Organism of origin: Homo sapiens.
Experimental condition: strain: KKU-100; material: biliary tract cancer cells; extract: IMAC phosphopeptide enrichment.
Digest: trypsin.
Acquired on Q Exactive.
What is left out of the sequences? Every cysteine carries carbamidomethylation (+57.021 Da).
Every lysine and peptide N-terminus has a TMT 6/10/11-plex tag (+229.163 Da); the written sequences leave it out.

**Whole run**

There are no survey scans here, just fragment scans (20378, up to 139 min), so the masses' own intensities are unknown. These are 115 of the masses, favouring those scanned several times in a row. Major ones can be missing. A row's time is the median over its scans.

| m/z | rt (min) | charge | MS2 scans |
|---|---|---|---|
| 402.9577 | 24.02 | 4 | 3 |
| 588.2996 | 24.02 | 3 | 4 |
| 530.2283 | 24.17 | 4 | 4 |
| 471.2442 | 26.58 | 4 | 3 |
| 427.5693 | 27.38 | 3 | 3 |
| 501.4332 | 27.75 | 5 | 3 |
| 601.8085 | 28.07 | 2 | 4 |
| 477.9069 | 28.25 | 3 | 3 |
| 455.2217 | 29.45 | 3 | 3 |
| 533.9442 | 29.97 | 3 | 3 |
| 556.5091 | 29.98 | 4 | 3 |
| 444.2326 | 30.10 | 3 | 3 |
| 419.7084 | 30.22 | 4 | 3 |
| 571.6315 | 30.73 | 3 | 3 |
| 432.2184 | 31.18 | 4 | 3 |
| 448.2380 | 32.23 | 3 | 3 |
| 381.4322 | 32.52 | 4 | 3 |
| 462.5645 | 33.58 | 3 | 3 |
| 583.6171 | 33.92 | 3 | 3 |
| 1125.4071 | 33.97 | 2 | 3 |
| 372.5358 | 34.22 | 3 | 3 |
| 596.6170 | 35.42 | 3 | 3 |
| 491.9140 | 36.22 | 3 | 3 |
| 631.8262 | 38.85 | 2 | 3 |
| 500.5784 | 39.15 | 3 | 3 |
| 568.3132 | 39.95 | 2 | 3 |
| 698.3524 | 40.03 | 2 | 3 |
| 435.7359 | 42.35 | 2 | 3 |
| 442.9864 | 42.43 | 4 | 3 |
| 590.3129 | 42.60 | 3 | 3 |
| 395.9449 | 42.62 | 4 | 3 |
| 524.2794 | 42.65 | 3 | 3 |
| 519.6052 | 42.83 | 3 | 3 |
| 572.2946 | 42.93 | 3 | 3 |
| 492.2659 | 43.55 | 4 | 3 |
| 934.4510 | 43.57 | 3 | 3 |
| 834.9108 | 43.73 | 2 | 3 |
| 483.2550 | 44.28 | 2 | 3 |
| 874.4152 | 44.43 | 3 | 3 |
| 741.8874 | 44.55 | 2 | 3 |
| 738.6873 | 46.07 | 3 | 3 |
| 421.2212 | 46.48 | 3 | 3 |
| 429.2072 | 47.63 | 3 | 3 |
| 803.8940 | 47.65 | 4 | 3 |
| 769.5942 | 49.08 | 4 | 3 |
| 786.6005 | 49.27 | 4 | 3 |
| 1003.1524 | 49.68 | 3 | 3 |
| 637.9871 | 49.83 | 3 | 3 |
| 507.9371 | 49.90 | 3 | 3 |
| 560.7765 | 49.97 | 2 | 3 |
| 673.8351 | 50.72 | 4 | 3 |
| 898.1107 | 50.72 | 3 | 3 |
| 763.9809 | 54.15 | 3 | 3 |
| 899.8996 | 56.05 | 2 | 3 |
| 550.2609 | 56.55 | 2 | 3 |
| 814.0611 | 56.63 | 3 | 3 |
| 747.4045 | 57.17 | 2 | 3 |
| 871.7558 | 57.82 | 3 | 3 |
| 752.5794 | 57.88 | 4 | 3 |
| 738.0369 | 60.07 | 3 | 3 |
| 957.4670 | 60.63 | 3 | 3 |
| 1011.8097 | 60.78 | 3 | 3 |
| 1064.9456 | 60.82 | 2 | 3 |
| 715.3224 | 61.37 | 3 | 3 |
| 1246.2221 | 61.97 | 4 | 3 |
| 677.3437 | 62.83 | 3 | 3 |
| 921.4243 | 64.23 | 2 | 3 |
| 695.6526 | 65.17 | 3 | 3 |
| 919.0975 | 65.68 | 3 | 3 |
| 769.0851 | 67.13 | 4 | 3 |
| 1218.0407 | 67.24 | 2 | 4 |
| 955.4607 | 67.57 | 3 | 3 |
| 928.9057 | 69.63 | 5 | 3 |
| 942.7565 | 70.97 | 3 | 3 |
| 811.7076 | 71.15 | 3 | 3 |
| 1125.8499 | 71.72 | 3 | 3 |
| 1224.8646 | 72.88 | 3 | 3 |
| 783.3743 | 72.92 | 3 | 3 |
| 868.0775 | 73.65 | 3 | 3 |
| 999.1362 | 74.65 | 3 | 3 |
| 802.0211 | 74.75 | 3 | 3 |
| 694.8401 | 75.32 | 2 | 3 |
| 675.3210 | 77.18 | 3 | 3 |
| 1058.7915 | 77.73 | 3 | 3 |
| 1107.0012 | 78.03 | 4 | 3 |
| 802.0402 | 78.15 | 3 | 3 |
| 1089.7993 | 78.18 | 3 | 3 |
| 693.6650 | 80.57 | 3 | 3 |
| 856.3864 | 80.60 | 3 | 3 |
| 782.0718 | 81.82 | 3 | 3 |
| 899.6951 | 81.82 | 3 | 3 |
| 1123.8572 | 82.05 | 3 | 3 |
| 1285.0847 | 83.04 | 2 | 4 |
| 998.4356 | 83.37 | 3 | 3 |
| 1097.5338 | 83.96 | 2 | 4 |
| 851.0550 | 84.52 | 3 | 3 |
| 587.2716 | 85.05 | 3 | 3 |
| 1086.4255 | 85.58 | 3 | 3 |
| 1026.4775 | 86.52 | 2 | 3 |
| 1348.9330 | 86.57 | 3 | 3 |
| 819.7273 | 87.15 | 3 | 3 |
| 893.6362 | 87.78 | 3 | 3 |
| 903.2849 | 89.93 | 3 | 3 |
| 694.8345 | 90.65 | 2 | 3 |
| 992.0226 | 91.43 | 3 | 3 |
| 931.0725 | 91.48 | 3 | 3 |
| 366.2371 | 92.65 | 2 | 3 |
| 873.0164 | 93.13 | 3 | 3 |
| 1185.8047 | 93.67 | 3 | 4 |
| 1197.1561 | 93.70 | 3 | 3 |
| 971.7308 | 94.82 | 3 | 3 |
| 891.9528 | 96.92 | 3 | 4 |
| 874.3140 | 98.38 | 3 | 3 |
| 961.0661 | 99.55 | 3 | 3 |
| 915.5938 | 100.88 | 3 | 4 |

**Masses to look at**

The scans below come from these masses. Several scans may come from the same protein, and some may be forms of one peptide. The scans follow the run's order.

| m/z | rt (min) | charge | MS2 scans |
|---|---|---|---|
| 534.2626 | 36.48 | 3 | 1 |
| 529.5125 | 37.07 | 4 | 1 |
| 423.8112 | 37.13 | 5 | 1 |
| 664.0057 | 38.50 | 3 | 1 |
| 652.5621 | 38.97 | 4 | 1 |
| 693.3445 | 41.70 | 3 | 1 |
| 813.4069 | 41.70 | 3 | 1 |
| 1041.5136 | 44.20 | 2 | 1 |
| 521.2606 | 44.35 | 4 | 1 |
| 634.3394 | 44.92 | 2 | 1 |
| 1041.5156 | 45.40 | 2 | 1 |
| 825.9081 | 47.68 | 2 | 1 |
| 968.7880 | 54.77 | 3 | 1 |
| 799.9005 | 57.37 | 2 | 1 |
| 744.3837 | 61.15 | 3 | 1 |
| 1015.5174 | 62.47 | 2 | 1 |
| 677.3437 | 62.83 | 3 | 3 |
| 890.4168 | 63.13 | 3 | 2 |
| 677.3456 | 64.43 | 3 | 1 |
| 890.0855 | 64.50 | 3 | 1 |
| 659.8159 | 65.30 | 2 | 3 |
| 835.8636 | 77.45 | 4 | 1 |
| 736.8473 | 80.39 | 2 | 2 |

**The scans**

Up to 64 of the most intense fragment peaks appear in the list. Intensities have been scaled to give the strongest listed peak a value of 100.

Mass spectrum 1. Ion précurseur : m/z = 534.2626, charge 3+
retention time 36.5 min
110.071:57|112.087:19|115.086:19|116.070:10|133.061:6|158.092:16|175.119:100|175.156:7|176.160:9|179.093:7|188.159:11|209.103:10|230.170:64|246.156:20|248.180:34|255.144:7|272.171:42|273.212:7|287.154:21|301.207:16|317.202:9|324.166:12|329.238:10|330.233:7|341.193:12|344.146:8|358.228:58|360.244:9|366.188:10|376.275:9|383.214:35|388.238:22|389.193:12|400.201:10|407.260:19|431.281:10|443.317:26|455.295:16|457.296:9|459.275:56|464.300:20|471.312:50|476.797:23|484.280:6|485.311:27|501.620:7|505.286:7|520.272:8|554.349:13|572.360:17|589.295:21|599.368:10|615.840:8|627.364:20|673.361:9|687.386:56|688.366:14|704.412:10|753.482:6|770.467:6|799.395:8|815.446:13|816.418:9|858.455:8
Labelled peaks: 175.119 y1, 246.156 y2, 383.214 y3, 520.272 y4, 301.207 b1, 358.228 b2, 471.312 b3, 572.360 b4, 687.386 b5, 815.446 b6, 158.092 y1-NH3, 366.188 y3-NH3, 589.295 y5-H3PO4, 688.366 y6-H3PO4, 816.418 y7-H3PO4, 554.349 b4-H2O, 273.212 a1, 330.233 a2, 443.317 a3, 209.103 internal HA, 110.071 immonium H, 112.087 immonium R-NH3, 230.170 cleaved tag
Candidates: {"AGLTDQVS[+79.9663]HHAR": "confident, 99%"}
Protein: Atlastin-2 (ATL2, Q8NHH9)

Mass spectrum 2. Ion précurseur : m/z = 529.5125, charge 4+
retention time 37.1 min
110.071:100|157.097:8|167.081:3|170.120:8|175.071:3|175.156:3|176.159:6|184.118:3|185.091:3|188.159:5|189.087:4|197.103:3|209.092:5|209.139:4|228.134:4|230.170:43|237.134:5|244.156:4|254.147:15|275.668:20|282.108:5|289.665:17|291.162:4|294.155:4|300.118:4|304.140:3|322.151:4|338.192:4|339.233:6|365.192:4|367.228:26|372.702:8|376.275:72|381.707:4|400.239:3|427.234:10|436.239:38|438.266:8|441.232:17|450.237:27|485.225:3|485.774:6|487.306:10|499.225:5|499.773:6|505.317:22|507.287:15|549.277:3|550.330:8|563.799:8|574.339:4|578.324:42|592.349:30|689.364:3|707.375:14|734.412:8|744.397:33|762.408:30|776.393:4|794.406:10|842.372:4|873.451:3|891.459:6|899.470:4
Labelled peaks: 376.275 y1, 505.317 y2, 592.349 y3, 707.375 y4, 794.406 y5, 891.459 y6, 367.228 b1, 184.118 b1++, 438.266 b2, 499.225 b7++, 487.306 y2-H2O, 244.156 y2-H2O++, 574.339 y3-H2O, 689.364 y4-H2O, 776.393 y5-H2O, 873.451 y6-H2O, 507.287 b3-H3PO4, 254.147 b3-H3PO4++, 578.324 b4-H3PO4, 289.665 b4-H3PO4++, 338.192 b5-H3PO4++, 762.408 b6-H3PO4, 842.372 b6-H2O, 381.707 b6-H3PO4++, 899.470 b7-H3PO4, 450.237 b7-H3PO4++, 499.773 b8-H3PO4++, 563.799 b9-H3PO4++, 339.233 a1, 157.097 internal PS-CO, 167.081 internal PS-H2O, 185.091 internal PS, 209.139 internal HV-CO, 228.134 internal VQ, 237.134 internal HV, 282.108 internal PSD-H2O, 300.118 internal PSD, 304.140 internal PSH-H2O, 322.151 internal PSH, 365.192 internal HVQ, 549.277 internal PSHVQ, 110.071 immonium H, 230.170 cleaved tag
Candidates: {"HAS[+79.9663]APSHVQPSDSEK": "confident, 99%"}
Protein: TBC1 domain family member 4 (TBC1D4, O60343)

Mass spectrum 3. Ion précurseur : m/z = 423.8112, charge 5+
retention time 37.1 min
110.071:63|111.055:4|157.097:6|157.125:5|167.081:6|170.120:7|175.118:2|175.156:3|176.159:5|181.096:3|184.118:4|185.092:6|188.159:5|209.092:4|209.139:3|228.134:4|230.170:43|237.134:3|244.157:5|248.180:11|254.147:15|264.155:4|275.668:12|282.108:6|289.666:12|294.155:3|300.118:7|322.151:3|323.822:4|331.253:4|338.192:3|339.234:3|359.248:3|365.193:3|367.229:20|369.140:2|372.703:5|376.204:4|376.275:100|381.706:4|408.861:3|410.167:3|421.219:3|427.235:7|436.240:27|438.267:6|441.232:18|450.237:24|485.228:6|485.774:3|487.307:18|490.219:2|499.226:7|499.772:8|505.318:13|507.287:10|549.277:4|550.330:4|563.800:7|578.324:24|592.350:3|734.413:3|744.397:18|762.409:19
The same neutral mass as scan 2, in a different charge state and at about the same time. Shared peaks include that scan's b1, b1++, b2, b7++, y1, y2 and y3.
Labelled peaks: 376.275 y1, 505.318 y2, 592.350 y3, 367.229 b1, 184.118 b1++, 438.267 b2, 499.226 b7++, 408.861 b9+++, 359.248 y1-NH3, 487.307 y2-H2O, 244.157 y2-H2O++, 507.287 b3-H3PO4, 254.147 b3-H3PO4++, 578.324 b4-H3PO4, 289.666 b4-H3PO4++, 338.192 b5-H3PO4++, 762.409 b6-H3PO4, 381.706 b6-H3PO4++, 450.237 b7-H3PO4++, 490.219 b7-H2O++, 499.772 b8-H3PO4++, 563.800 b9-H3PO4++, 339.234 a1, 157.097 internal PS-CO, 167.081 internal PS-H2O, 185.092 internal PS, 209.139 internal HV-CO, 228.134 internal VQ, 237.134 internal HV, 282.108 internal PSD-H2O, 300.118 internal PSD, 322.151 internal PSH, 365.193 internal HVQ, 421.219 internal PSHV, 549.277 internal PSHVQ, 110.071 immonium H, 230.170 cleaved tag
Candidates: {"HAS[+79.9663]APSHVQPSDSEK": "confident, 99%"}
Protein: TBC1 domain family member 4 (TBC1D4, O60343)

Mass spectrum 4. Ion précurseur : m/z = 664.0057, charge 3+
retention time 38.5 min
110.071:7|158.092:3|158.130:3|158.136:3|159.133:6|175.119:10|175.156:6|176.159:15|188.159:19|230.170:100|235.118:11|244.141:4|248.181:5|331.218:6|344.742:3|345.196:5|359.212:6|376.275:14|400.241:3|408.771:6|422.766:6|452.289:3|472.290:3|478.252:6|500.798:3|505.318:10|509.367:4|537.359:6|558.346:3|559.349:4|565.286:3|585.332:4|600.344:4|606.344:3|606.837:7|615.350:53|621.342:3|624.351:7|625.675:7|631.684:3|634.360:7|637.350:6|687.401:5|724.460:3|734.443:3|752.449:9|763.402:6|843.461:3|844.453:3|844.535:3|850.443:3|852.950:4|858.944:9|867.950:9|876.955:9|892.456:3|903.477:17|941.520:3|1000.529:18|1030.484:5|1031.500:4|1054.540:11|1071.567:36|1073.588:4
Labelled peaks: 376.275 y1, 505.318 y2, 634.360 y3, 763.402 y4, 359.212 b1, 844.535 b3, 422.766 b3++, 500.798 b5-H3PO4++, 331.218 a1, 230.170 cleaved tag
Candidates: {"EKQSS[+79.9663]EEEEK": "possible, 50%", "EKQS[+79.9663]SEEEEK": "possible, 40%"}
These differ only in where the modification sits.
Protein: Zinc transporter SLC39A7 (SLC39A7, Q92504)

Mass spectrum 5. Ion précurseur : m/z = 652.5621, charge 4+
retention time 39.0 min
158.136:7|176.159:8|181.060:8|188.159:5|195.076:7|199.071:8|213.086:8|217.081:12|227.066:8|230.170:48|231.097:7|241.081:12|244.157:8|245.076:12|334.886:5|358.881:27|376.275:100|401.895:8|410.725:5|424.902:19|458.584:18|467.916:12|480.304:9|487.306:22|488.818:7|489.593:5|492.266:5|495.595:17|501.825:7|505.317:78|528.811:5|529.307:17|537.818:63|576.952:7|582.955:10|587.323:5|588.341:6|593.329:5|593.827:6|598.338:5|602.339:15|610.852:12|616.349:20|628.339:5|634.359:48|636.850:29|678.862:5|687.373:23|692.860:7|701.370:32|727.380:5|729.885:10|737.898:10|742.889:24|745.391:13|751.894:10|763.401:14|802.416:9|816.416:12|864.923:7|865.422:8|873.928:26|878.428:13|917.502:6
Labelled peaks: 376.275 y1, 505.317 y2, 634.359 y3, 763.401 y4, 878.428 y5, 480.304 b4++, 537.818 b5++, 358.881 b5+++, 602.339 b6++, 401.895 b6+++, 487.306 y2-H2O, 244.157 y2-H2O++, 616.349 y3-H2O, 745.391 y4-H2O, 528.811 b5-H2O++, 529.307 b5-NH3++, 593.329 b6-H2O++, 593.827 b6-NH3++, 636.850 b7-H3PO4++, 701.370 b8-H3PO4++, 751.894 b9-H3PO4++, 816.416 b10-H3PO4++, 873.928 b11-H3PO4++, 199.071 internal SE-H2O, 213.086 internal ET-H2O, 217.081 internal SE, 227.066 internal ED-H2O, 231.097 internal ET, 245.076 internal ED, 230.170 cleaved tag
Candidates: {"KRSEDES[+79.9663]ETEDEEEK": "confident, 99%"}
Protein: DNA replication licensing factor MCM3 (MCM3, P25205)

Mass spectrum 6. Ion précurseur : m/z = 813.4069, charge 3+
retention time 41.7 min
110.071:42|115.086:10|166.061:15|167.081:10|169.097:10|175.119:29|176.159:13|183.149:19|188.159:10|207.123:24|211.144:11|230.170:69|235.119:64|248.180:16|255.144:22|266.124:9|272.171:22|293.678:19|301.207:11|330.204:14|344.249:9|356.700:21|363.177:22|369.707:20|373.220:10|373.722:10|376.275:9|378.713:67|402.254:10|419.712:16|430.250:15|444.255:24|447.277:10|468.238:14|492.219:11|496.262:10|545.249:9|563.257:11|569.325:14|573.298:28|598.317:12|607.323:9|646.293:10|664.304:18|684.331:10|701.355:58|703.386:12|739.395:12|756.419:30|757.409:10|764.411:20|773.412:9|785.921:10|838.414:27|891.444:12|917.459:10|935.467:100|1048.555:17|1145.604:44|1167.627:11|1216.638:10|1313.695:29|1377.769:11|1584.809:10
Labelled peaks: 175.119 y1, 272.171 y2, 373.220 y3, 444.255 y4, 573.298 y5, 701.355 y6, 838.414 y7, 419.712 y7++, 935.467 y8, 468.238 y8++, 1048.555 y9, 1145.604 y10, 1216.638 y11, 1313.695 y12, 1584.809 y15, 301.207 b1, 430.250 b2, 293.678 b3++, 563.257 b8++, 255.144 y2-NH3, 684.331 y6-NH3, 917.459 y8-H2O, 569.325 b3-NH3, 756.419 b5-H3PO4, 378.713 b5-H3PO4++, 598.317 b10-H3PO4++, 703.386 b12-H3PO4++, 402.254 a2, 169.097 internal PA, 183.149 internal PL-CO, 207.123 internal PH-CO, 211.144 internal PL, 235.119 internal PH, 266.124 internal HQ, 363.177 internal PHQ, 492.219 internal PHQE, 664.304 internal PHQEAT, 110.071 immonium H, 230.170 cleaved tag
Candidates: {"AERTS[+79.9663]PSSPAPLPHQEATPR": "probable, 95%", "AERT[+79.9663]SPSSPAPLPHQEATPR": "unlikely, 5%"}
These differ only in where the modification sits.
Protein: Anion exchange protein 2 (SLC4A2, P04920)

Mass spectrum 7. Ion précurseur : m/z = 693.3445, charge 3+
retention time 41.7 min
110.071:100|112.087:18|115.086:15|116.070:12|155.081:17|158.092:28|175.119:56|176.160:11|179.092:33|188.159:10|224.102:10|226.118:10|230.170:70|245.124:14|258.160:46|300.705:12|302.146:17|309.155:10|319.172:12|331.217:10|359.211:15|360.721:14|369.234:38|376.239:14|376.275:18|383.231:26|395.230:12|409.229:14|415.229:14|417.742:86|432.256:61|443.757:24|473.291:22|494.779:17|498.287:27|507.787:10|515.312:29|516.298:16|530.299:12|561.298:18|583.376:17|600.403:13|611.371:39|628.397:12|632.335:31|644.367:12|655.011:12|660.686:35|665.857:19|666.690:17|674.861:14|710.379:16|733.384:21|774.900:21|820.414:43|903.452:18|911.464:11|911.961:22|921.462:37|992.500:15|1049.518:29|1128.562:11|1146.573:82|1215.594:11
Labelled peaks: 175.119 y1, 319.172 y3, 432.256 y4, 561.298 y5, 632.335 y6, 733.384 y7, 820.414 y8, 921.462 y9, 992.500 y10, 1049.518 y11, 1146.573 y12, 359.211 b1, 515.312 b2, 258.160 b2++, 628.397 b3, 383.231 b4++, 158.092 y1-NH3, 245.124 y2-NH3, 302.146 y3-NH3, 415.229 y4-NH3, 903.452 y9-H2O, 1128.562 y12-H2O, 1215.594 y13-H3PO4, 498.287 b2-NH3, 611.371 b3-NH3, 417.742 b5-H3PO4++, 494.779 b7-H3PO4++, 530.299 b8-H3PO4++, 674.861 b11-H3PO4++, 710.379 b12-H3PO4++, 774.900 b13-H3PO4++, 331.217 a1, 600.403 a3, 660.686 precursor-H3PO4+++, 155.081 internal PG, 226.118 internal PGA, 110.071 immonium H, 112.087 immonium R-NH3, 230.170 cleaved tag
Candidates: {"ERLHS[+79.9663]PGATSTAELGSR": "confident, 99%"}
Protein: Centrosome-associated protein CEP250 (CEP250, Q9BV73)

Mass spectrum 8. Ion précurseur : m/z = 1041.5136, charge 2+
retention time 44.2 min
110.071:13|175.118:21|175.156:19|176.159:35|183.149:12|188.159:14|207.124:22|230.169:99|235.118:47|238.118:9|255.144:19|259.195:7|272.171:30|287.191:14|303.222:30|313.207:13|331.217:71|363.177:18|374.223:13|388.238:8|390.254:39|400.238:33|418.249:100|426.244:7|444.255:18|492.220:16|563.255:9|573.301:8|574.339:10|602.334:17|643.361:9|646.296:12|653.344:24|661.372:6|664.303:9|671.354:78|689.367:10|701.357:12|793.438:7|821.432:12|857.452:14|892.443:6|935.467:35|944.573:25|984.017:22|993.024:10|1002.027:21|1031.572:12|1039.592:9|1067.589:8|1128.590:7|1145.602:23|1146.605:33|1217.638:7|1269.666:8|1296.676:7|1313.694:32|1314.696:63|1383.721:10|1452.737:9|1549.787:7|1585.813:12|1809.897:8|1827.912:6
Compared with scan 6, the neutral mass is about 356.19 Da lighter. Shared peaks include scan 6's y1, y2, y4, y5, y6, y8, y10 and y12.
Labelled peaks: 175.118 y1, 272.171 y2, 444.255 y4, 573.301 y5, 701.357 y6, 935.467 y8, 1145.602 y10, 1313.694 y12, 331.217 b1, 418.249 b2, 602.334 b4, 255.144 y2-NH3, 426.244 y4-H2O, 1296.676 y12-NH3, 400.238 b2-H2O, 671.354 b5-H3PO4, 303.222 a1, 390.254 a2, 574.339 a4, 207.124 internal PH-CO, 235.118 internal PH, 363.177 internal PHQ, 492.220 internal PHQE, 563.255 internal PHQEA, 664.303 internal PHQEAT, 110.071 immonium H, 230.169 cleaved tag, 1146.605 y10 M+1
Candidates: {"TSPSS[+79.9663]PAPLPHQEATPR": "confident, 98%"}
Protein: Anion exchange protein 2 (SLC4A2, P04920)

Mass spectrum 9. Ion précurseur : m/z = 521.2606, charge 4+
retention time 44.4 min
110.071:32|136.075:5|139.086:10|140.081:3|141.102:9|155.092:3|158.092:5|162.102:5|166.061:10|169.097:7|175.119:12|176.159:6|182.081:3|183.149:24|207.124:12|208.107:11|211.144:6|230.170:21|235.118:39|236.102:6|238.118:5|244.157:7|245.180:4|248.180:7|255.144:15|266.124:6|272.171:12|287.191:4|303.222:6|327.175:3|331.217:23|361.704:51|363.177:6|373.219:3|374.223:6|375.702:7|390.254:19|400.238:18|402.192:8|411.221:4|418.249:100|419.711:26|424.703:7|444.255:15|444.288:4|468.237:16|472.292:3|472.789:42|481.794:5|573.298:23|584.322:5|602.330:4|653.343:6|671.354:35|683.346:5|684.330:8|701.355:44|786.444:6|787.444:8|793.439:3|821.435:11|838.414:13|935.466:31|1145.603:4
The same neutral mass as scan 8, at another charge and at about the same time. Shared peaks include scan 8's b4, y1, y2, y4, y5, y6, y8 and y10.
Labelled peaks: 175.119 y1, 272.171 y2, 373.219 y3, 444.255 y4, 573.298 y5, 701.355 y6, 838.414 y7, 419.711 y7++, 935.466 y8, 468.237 y8++, 1145.603 y10, 331.217 b1, 418.249 b2, 602.330 b4, 158.092 y1-NH3, 255.144 y2-NH3, 683.346 y6-H2O, 684.330 y6-NH3, 400.238 b2-H2O, 584.322 b4-H2O, 671.354 b5-H3PO4, 303.222 a1, 390.254 a2, 141.102 internal PA-CO, 169.097 internal PA, 183.149 internal PL-CO, 207.124 internal PH-CO, 211.144 internal PL, 235.118 internal PH, 266.124 internal HQ, 363.177 internal PHQ, 110.071 immonium H, 230.170 cleaved tag
Candidates: {"TSPSS[+79.9663]PAPLPHQEATPR": "probable, 95%"}
Protein: Anion exchange protein 2 (SLC4A2, P04920)

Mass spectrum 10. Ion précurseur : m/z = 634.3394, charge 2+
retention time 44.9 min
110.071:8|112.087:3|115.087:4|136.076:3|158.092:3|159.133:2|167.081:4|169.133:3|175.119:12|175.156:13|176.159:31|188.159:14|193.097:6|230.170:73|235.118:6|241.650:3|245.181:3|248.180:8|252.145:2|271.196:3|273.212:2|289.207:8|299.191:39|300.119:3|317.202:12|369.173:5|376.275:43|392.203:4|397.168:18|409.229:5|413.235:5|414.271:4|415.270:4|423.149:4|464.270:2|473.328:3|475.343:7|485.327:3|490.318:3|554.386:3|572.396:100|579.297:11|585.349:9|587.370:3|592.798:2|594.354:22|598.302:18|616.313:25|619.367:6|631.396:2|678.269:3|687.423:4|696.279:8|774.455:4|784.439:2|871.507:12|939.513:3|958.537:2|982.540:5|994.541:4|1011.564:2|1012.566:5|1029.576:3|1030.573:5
Labelled peaks: 376.275 y1, 473.328 y2, 572.396 y3, 871.507 y6, 397.168 b1, 696.279 b4, 554.386 y3-H2O, 598.302 b4-H3PO4, 678.269 b4-H2O, 369.173 a1, 585.349 precursor-H3PO4++, 300.119 internal DPS, 230.170 cleaved tag
Candidates: {"S[+79.9663]DPSVPK": "probable, 85%", "S[+79.9663]PDSVPK": "unlikely, 5%"}
Two adjacent residues could be the other way round.
Protein: 5-aminolevulinate synthase, non-specific, mitochondrial (ALAS1, P13196)

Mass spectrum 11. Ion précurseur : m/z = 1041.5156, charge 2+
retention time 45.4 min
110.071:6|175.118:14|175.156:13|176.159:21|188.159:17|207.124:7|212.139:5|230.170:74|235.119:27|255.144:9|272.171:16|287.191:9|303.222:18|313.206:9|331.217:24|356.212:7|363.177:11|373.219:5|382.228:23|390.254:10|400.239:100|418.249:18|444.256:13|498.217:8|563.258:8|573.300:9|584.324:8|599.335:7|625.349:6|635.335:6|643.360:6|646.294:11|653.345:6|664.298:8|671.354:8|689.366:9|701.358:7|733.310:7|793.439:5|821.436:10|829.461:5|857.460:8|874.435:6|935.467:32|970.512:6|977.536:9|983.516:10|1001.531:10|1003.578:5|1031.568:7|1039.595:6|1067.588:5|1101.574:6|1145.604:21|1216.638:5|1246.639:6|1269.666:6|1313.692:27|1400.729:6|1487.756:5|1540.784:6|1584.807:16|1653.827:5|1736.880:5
Same neutral mass as scan 9, at another charge. A modification may sit on another residue here, which would move the fragments between the two sites. Shared peaks include scan 9's y1, y2, y3, y4, y5, y6, y8 and y10.
Labelled peaks: 175.118 y1, 272.171 y2, 373.219 y3, 444.256 y4, 573.300 y5, 701.358 y6, 935.467 y8, 1145.604 y10, 1216.638 y11, 1313.692 y12, 1400.729 y13, 1487.756 y14, 1584.807 y15, 331.217 b1, 498.217 b2, 255.144 y2-NH3, 1653.827 y16-H3PO4, 400.239 b2-H3PO4, 584.324 b4-H3PO4, 671.354 b5-H3PO4, 1540.784 b13-H3PO4, 303.222 a1, 207.124 internal PH-CO, 235.119 internal PH, 363.177 internal PHQ, 563.258 internal PHQEA, 110.071 immonium H, 230.170 cleaved tag
Candidates: {"TS[+79.9663]PSSPAPLPHQEATPR": "confident, 98%"}
Protein: Anion exchange protein 2 (SLC4A2, P04920)

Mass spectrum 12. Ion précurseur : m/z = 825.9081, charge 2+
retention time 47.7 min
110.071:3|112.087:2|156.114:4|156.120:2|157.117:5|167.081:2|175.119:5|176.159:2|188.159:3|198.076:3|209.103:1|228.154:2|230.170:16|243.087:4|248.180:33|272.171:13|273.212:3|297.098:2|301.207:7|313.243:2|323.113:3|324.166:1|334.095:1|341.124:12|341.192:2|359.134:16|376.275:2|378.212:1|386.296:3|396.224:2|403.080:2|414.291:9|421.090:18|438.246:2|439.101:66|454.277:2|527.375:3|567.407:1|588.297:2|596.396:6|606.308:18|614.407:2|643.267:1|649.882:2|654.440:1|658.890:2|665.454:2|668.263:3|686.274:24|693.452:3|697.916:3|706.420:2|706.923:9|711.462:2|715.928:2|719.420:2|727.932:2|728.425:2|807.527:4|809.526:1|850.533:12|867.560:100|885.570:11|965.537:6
Labelled peaks: 175.119 y1, 272.171 y2, 301.207 b1, 414.291 b2, 341.192 y3-H3PO4, 438.246 y4-H3PO4, 273.212 a1, 386.296 a2, 112.087 immonium R-NH3, 230.170 cleaved tag
Candidates: {"ALFASPSPDPS[+79.9663]PR": "probable, 85%"}
Protein: Isoform 3 of Ceramide transfer protein (CERT1, Q9Y5P4-3)

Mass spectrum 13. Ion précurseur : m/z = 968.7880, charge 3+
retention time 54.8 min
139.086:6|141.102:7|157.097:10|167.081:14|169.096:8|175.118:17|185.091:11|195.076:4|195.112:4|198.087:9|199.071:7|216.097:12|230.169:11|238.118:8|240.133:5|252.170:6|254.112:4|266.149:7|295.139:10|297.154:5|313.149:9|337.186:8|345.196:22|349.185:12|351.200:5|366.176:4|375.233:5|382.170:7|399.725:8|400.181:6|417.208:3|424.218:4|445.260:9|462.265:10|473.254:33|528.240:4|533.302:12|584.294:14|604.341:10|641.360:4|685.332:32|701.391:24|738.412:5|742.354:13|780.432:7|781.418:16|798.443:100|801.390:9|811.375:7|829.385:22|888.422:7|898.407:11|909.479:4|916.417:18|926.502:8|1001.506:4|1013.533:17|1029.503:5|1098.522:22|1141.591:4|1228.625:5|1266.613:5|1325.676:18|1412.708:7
Labelled peaks: 175.118 y1, 375.233 y3, 462.265 y4, 533.302 y5, 604.341 y6, 701.391 y7, 351.200 y7++, 798.443 y8, 399.725 y8++, 926.502 y9, 1013.533 y10, 1141.591 y11, 1228.625 y12, 1325.676 y13, 1412.708 y14, 345.196 b1, 473.254 b2, 685.332 b4, 742.354 b5, 829.385 b6, 916.417 b7, 1029.503 b8, 780.432 y8-H2O, 781.418 y8-NH3, 909.479 y9-NH3, 811.375 b6-H2O, 898.407 b7-H2O, 1098.522 b9-H3PO4, 1266.613 b11-H3PO4, 445.260 a2, 801.390 a6, 888.422 a7, 1001.506 a8, 141.102 internal PA-CO, 157.097 internal SP-CO, 167.081 internal SP-H2O, 169.096 internal PA, 185.091 internal SP, 195.112 internal PP, 198.087 internal QS-H2O, 216.097 internal QS, 240.133 internal PAA, 266.149 internal PPA, 295.139 internal QSP-H2O, 297.154 internal PAQ, 313.149 internal QSP, 337.186 internal PPAA, 400.181 internal QSPS, 424.218 internal PPAAS, 528.240 internal PSQSQ, 230.169 cleaved tag
Candidates: {"DQPDGSSLS[+79.9663]PAQSPSQSQPPAASSLR": "confident, 98%"}
Protein: Myosin phosphatase Rho-interacting protein (MPRIP, Q6WCQ1)

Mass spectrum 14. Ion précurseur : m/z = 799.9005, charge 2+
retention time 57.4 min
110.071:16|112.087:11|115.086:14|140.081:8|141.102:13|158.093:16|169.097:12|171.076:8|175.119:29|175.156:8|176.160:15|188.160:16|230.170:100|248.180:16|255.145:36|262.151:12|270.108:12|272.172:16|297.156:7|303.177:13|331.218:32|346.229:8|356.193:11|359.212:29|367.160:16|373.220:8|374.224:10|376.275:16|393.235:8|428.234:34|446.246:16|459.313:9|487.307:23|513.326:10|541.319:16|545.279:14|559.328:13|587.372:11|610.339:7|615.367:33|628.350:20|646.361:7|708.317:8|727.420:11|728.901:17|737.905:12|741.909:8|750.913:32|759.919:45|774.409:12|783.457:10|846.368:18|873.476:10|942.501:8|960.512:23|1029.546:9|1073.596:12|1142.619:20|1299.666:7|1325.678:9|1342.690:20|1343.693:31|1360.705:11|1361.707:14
Labelled peaks: 175.119 y1, 272.172 y2, 373.220 y3, 774.409 y8, 873.476 y9, 960.512 y10, 1073.596 y11, 359.212 b1, 158.093 y1-NH3, 255.145 y2-NH3, 356.193 y3-NH3, 1142.619 y12-H3PO4, 428.234 b2-H3PO4, 541.319 b3-H3PO4, 628.350 b4-H3PO4, 708.317 b4-H2O, 727.420 b5-H3PO4, 1029.546 b9-H3PO4, 331.218 a1, 750.913 precursor-H3PO4++, 112.087 immonium R-NH3, 230.170 cleaved tag
Candidates: {"ES[+79.9663]LSVGGTSVTPR": "confident, 99%"}
Protein: TBC1 domain family member 4 (TBC1D4, O60343)

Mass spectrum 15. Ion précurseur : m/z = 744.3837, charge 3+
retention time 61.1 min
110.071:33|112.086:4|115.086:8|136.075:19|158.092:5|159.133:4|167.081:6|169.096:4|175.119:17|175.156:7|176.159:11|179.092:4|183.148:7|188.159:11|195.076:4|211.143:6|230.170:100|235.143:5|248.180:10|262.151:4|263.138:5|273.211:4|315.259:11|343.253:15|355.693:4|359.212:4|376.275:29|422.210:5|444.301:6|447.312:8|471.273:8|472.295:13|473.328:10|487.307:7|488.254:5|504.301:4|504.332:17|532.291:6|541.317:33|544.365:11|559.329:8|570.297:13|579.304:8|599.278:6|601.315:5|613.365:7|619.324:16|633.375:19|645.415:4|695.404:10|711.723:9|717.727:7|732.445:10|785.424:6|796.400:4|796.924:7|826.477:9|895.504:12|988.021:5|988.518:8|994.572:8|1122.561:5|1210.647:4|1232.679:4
Labelled peaks: 376.275 y1, 504.332 y2, 633.375 y3, 732.445 y4, 895.504 y5, 994.572 y6, 1210.647 y8, 796.924 y11++, 343.253 b1, 472.295 b2, 487.307 y2-NH3, 541.317 b3-H3PO4, 570.297 b8-H3PO4++, 315.259 a1, 444.301 a2, 711.723 precursor-H3PO4+++, 599.278 internal PERTD, 112.086 immonium R-NH3, 136.075 immonium Y, 230.170 cleaved tag
Candidates: {"IES[+79.9663]PERTDVYVEQK": "possible, 60%", "IESPERT[+79.9663]DVYVEQK": "possible, 40%"}
These differ only in where the modification sits.
Protein: Zinc finger and BTB domain-containing protein 34 (ZBTB34, Q8NCN2)

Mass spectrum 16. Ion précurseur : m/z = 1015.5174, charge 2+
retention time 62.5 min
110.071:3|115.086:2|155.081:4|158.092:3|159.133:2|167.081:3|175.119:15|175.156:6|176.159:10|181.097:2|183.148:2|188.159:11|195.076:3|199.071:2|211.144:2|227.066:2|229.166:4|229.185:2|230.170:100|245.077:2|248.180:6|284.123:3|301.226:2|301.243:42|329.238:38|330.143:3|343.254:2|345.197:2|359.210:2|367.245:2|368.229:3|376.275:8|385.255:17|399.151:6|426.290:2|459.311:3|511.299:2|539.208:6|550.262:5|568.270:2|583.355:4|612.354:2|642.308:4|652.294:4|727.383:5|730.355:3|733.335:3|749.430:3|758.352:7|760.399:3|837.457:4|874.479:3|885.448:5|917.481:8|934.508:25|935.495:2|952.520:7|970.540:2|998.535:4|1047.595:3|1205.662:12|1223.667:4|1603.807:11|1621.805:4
Labelled peaks: 175.119 y1, 385.255 y3, 329.238 b1, 426.290 b2, 612.354 b4, 727.383 b5, 885.448 b7, 998.535 b8, 158.092 y1-NH3, 367.245 y3-H2O, 368.229 y3-NH3, 511.299 y5-H3PO4, 837.457 y8-H3PO4, 934.508 y9-H3PO4, 1047.595 y10-H3PO4, 1205.662 y12-H3PO4, 1603.807 y16-H3PO4, 301.243 a1, 970.540 a8, 155.081 internal PG, 183.148 internal LP-CO, 211.144 internal LP, 227.066 internal ED-H2O, 245.077 internal ED, 284.123 internal PGE, 399.151 internal PGED, 230.170 cleaved tag
Candidates: {"VPGEDGTLPPTQGS[+79.9663]PLR": "probable, 90%"}
Protein: Little elongation complex subunit 1 (ICE1, Q9Y2F5)

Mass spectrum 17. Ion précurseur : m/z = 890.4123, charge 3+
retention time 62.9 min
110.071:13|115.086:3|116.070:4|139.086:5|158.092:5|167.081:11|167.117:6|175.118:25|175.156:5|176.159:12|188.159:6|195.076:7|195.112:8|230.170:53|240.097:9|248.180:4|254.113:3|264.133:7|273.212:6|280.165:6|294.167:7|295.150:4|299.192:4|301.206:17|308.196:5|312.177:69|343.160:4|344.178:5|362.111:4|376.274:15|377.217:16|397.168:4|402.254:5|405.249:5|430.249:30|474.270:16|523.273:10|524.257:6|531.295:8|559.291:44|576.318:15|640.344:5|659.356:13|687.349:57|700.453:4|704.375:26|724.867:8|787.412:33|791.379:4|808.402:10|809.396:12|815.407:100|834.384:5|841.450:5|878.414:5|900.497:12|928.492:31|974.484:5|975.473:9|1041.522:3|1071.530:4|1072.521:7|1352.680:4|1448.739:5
Labelled peaks: 175.118 y1, 312.177 y2, 523.273 y4, 808.402 y7, 301.206 b1, 430.249 b2, 559.291 b3, 687.349 b4, 815.407 b5, 928.492 b6, 158.092 y1-NH3, 294.167 y2-H2O, 295.150 y2-NH3, 791.379 y7-NH3, 974.484 y9-H3PO4, 1071.530 y10-H3PO4, 273.212 a1, 402.254 a2, 531.295 a3, 659.356 a4, 787.412 a5, 900.497 a6, 167.117 internal PP-CO, 195.112 internal PP, 308.196 internal LPP, 362.111 internal S[+79.9663]PP, 405.249 internal LPPP, 110.071 immonium H, 230.170 cleaved tag
Candidates: {"AEEQQLPPPLS[+79.9663]PPS[+79.9663]PSTPNHR via the M+1 peak": "probable, 95%"}
Protein: Myosin phosphatase Rho-interacting protein (MPRIP, Q6WCQ1)

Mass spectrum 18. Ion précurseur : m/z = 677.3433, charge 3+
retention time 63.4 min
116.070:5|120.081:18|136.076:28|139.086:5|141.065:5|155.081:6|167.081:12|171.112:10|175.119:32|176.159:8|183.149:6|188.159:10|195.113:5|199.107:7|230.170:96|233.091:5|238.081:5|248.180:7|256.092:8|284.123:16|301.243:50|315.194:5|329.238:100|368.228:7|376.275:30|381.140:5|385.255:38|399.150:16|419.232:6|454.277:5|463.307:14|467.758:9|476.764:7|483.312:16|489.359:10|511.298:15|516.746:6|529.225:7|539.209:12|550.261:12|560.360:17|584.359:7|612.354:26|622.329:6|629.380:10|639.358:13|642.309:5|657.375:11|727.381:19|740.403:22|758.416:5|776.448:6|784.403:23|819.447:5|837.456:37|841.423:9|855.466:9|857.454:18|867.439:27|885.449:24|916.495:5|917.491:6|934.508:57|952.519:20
Same neutral mass as scan 16, at another charge. Shared peaks include scan 16's b1, b4, b5, b7, y1 and y3.
Labelled peaks: 175.119 y1, 385.255 y3, 516.746 y9++, 329.238 b1, 483.312 b3, 612.354 b4, 727.381 b5, 784.403 b6, 885.449 b7, 368.228 y3-NH3, 454.277 y4-H3PO4, 511.298 y5-H3PO4, 639.358 y6-H3PO4, 740.403 y7-H3PO4, 837.456 y8-H3PO4, 419.232 y8-H3PO4++, 934.508 y9-H3PO4, 467.758 y9-H3PO4++, 867.439 b7-H2O, 301.243 a1, 584.359 a4, 857.454 a7, 155.081 internal PG, 171.112 internal PT-CO, 195.113 internal PP, 199.107 internal PT, 284.123 internal PGE, 399.150 internal PGED, 230.170 cleaved tag
Candidates: {"VPGEDGTLPPTQGS[+79.9663]PLR": "confident, 99%"}
Protein: Little elongation complex subunit 1 (ICE1, Q9Y2F5)

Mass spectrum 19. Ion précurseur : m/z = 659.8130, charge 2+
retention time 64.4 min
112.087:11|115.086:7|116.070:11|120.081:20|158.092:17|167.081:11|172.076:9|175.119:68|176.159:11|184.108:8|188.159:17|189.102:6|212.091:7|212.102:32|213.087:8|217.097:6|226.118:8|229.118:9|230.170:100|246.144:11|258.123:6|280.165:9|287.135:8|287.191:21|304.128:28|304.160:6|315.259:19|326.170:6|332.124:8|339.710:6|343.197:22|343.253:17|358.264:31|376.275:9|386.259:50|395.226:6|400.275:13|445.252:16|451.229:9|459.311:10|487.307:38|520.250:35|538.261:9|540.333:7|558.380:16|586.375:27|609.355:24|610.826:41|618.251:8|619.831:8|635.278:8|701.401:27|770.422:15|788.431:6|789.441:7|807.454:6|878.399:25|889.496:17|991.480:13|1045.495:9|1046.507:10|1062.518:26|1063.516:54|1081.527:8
Labelled peaks: 175.119 y1, 304.160 y2, 451.229 y3, 343.253 b1, 400.275 b2, 487.307 b3, 586.375 b4, 701.401 b5, 158.092 y1-NH3, 287.135 y2-NH3, 520.250 y4-H3PO4, 635.278 y5-H3PO4, 878.399 y8-H3PO4, 770.422 b6-H3PO4, 315.259 a1, 459.311 a3, 558.380 a4, 610.826 precursor-H3PO4++, 112.087 immonium R-NH3, 120.081 immonium F, 230.170 cleaved tag
Candidates: {"LGSVDS[+79.9663]FER": "confident, 99%"}
Protein: TBC1 domain family member 4 (TBC1D4, O60343)

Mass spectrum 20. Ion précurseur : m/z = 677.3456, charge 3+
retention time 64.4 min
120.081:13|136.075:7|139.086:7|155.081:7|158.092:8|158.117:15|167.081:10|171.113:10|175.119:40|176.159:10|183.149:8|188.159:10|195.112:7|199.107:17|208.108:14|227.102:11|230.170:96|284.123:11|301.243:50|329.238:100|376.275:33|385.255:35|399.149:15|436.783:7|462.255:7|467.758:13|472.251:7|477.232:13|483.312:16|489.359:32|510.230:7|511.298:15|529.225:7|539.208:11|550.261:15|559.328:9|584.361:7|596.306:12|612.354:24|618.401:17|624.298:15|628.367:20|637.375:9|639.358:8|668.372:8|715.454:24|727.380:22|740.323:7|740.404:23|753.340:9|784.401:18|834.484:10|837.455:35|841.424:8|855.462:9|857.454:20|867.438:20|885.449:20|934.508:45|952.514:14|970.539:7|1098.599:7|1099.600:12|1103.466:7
Same neutral mass as scan 16, at another charge, but 2 min later. The peaks in common include scan 16's b1, b4, b5, b7, y1 and y3.
Labelled peaks: 175.119 y1, 385.255 y3, 329.238 b1, 483.312 b3, 612.354 b4, 727.380 b5, 784.401 b6, 885.449 b7, 158.092 y1-NH3, 511.298 y5-H3PO4, 639.358 y6-H3PO4, 740.404 y7-H3PO4, 837.455 y8-H3PO4, 934.508 y9-H3PO4, 467.758 y9-H3PO4++, 867.438 b7-H2O, 301.243 a1, 584.361 a4, 857.454 a7, 155.081 internal PG, 171.113 internal PT-CO, 195.112 internal PP, 199.107 internal PT, 284.123 internal PGE, 399.149 internal PGED, 230.170 cleaved tag
Candidates: {"VPGEDGTLPPTQGS[+79.9663]PLR": "confident, 99%"}
Protein: Little elongation complex subunit 1 (ICE1, Q9Y2F5)

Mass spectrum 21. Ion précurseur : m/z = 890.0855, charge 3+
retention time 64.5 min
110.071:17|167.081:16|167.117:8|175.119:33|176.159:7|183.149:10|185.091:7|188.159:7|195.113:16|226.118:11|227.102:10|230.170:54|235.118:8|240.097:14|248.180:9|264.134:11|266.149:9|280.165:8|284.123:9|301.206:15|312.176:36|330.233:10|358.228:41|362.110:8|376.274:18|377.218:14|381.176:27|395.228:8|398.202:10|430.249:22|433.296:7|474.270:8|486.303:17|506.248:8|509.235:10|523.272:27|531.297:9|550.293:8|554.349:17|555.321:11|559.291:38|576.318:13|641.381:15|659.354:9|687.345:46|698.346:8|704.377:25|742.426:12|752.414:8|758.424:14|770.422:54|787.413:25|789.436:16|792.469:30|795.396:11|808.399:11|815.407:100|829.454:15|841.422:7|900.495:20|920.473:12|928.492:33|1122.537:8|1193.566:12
Labelled peaks: 175.119 y1, 312.176 y2, 523.272 y4, 808.399 y7, 301.206 b1, 430.249 b2, 559.291 b3, 687.345 b4, 815.407 b5, 928.492 b6, 506.248 y4-NH3, 531.297 a3, 659.354 a4, 787.413 a5, 900.495 a6, 362.110 internal S[+79.9663]PP, 110.071 immonium H, 230.170 cleaved tag
Candidates: {"AEEQQLPPPLS[+79.9663]PPS[+79.9663]PSTPNHR": "likely, 80%", "AEEQQLPPPLSPPSPS[+79.9663]T[+79.9663]PNHR": "unlikely, 5%"}
These differ only in where the modification sits.
Protein: Myosin phosphatase Rho-interacting protein (MPRIP, Q6WCQ1)

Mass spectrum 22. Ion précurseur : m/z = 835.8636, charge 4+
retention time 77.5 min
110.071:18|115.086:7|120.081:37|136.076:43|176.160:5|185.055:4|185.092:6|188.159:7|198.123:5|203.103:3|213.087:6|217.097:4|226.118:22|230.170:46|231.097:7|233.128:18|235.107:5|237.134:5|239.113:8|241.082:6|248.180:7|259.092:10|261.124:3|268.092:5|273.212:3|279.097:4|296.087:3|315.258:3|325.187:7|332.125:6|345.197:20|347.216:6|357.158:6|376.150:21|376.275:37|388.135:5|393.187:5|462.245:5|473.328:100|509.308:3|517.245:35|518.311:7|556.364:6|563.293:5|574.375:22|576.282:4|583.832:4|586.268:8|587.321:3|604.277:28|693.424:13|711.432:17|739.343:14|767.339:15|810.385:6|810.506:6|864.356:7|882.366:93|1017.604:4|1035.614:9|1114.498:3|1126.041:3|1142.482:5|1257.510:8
Labelled peaks: 376.275 y1, 473.328 y2, 574.375 y3, 711.432 y4, 810.506 y5, 1035.614 y7, 518.311 y7++, 583.832 y8++, 345.197 b1, 517.245 b3, 604.277 b4, 767.339 b5, 882.366 b6, 1142.482 b8, 1257.510 b9, 556.364 y3-H2O, 693.424 y4-H2O, 347.216 y4-H2O++, 1017.604 y7-H2O, 509.308 y7-H2O++, 586.268 b4-H2O, 864.356 b6-H2O, 576.282 a4, 739.343 a5, 185.092 internal DP-CO, 198.123 internal PQ-CO, 203.103 internal TE-CO, 213.087 internal DP, 226.118 internal PQ, 231.097 internal TE, 233.128 internal PY-CO, 237.134 internal VH, 239.113 internal HT, 241.082 internal EE-H2O, 259.092 internal EE, 261.124 internal PY, 279.097 internal YD, 325.187 internal PQV, 357.158 internal MPQ, 376.150 internal YDP, 388.135 internal EEE, 462.245 internal PQVH, 563.293 internal PQVHT, 110.071 immonium H, 120.081 immonium F, 136.076 immonium Y, 230.170 cleaved tag
Candidates: {"DGDSYDPYDFS[+79.9663]DTEEEMPQVHTPK": "likely, 65%", "DGDSYDPYDFSDT[+79.9663]EEEMPQVHTPK": "unlikely, 35%"}
These differ only in where the modification sits.
Protein: DNA replication licensing factor MCM3 (MCM3, P25205)

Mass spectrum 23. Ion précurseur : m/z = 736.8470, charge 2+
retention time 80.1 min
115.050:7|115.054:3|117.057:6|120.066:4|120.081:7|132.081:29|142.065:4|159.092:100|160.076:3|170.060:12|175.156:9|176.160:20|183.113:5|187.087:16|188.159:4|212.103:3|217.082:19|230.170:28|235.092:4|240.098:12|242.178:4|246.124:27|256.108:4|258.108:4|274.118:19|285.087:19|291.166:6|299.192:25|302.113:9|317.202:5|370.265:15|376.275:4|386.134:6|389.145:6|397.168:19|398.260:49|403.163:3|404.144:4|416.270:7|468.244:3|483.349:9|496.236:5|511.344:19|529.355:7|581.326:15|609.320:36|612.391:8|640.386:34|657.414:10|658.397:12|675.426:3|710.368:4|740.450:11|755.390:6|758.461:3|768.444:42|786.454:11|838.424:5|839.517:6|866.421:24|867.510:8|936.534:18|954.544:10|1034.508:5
Labelled peaks: 120.066 y1, 235.092 y2, 397.168 b1, 496.236 b2, 609.320 b3, 866.421 b5, 217.082 y2-H2O, 403.163 y3-H2O, 398.260 b2-H3PO4, 511.344 b3-H3PO4, 640.386 b4-H3PO4, 768.444 b5-H3PO4, 867.510 b6-H3PO4, 954.544 b7-H3PO4, 1034.508 b7-H2O, 468.244 a2, 581.326 a3, 838.424 a5, 240.098 internal EQ-H2O, 246.124 internal SW-CO, 256.108 internal SW-H2O, 258.108 internal EQ, 274.118 internal SW, 302.113 internal WD, 389.145 internal SWD, 159.092 immonium W, 230.170 cleaved tag
Candidates: {"S[+79.9663]VIEQVSWDT": "confident, 99%"}
Protein: Myosin phosphatase Rho-interacting protein (MPRIP, Q6WCQ1)

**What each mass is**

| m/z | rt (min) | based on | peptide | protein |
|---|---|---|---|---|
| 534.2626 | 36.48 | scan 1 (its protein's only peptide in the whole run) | AGLTDQVS[+79.9663]HHAR | ATL2 (rests on one peptide) |
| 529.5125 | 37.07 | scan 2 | HAS[+79.9663]APSHVQPSDSEK | TBC1D4 |
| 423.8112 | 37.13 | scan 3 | HAS[+79.9663]APSHVQPSDSEK | TBC1D4 |
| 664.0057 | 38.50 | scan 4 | EKQSS[+79.9663]EEEEK (site uncertain) | SLC39A7 |
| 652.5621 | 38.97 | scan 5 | KRSEDES[+79.9663]ETEDEEEK | MCM3 |
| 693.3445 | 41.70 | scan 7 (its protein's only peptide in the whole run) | ERLHS[+79.9663]PGATSTAELGSR | CEP250 (rests on one peptide) |
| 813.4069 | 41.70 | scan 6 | AERTS[+79.9663]PSSPAPLPHQEATPR (site uncertain) | SLC4A2 |
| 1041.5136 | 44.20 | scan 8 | TSPSS[+79.9663]PAPLPHQEATPR | SLC4A2 |
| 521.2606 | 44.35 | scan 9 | TSPSS[+79.9663]PAPLPHQEATPR | SLC4A2 |
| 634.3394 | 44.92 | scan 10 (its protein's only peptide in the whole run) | S[+79.9663]DPSVPK | ALAS1 (rests on one peptide) |
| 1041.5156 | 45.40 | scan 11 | TS[+79.9663]PSSPAPLPHQEATPR | SLC4A2 |
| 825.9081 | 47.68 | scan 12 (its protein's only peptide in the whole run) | ALFASPSPDPS[+79.9663]PR | CERT1 (rests on one peptide) |
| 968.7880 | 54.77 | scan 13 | DQPDGSSLS[+79.9663]PAQSPSQSQPPAASSLR | MPRIP |
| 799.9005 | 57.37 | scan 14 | ES[+79.9663]LSVGGTSVTPR | TBC1D4 |
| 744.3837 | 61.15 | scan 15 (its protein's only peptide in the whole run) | IES[+79.9663]PERTDVYVEQK (site uncertain) | ZBTB34 (rests on one peptide) |
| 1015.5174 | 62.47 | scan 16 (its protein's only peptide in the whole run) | VPGEDGTLPPTQGS[+79.9663]PLR | ICE1 (rests on one peptide) |
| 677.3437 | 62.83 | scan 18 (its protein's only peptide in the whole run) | VPGEDGTLPPTQGS[+79.9663]PLR | ICE1 (rests on one peptide) |
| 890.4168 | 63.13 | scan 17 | AEEQQLPPPLS[+79.9663]PPS[+79.9663]PSTPNHR via the M+1 peak | MPRIP |
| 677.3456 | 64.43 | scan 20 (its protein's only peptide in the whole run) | VPGEDGTLPPTQGS[+79.9663]PLR | ICE1 (rests on one peptide) |
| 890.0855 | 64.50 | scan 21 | AEEQQLPPPLS[+79.9663]PPS[+79.9663]PSTPNHR (site uncertain) | MPRIP |
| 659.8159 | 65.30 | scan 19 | LGSVDS[+79.9663]FER | TBC1D4 |
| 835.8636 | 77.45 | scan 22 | DGDSYDPYDFS[+79.9663]DTEEEMPQVHTPK (site uncertain) | MCM3 |
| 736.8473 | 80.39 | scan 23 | S[+79.9663]VIEQVSWDT | MPRIP |

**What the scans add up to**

- Scans 2, 3, 14 and 19: 3 peptides of TBC1 domain family member 4 (TBC1D4, O60343). These scans cover residues 339-353, 586-594 and 756-768 of its 1298 residues.
- Scans 5 and 22: 2 peptides of DNA replication licensing factor MCM3 (MCM3, P25205). These scans cover residues 666-680 and 701-724 of its 808 residues.
- Scans 6, 8, 9 and 11: 2 peptides of Anion exchange protein 2 (SLC4A2, P04920). These scans cover residues 166-185 of its 1241 residues.
- Scans 13, 17, 21 and 23: 3 peptides of Myosin phosphatase Rho-interacting protein (MPRIP, Q6WCQ1). These scans cover residues 212-237, 279-299 and 1016-1025 of its 1025 residues.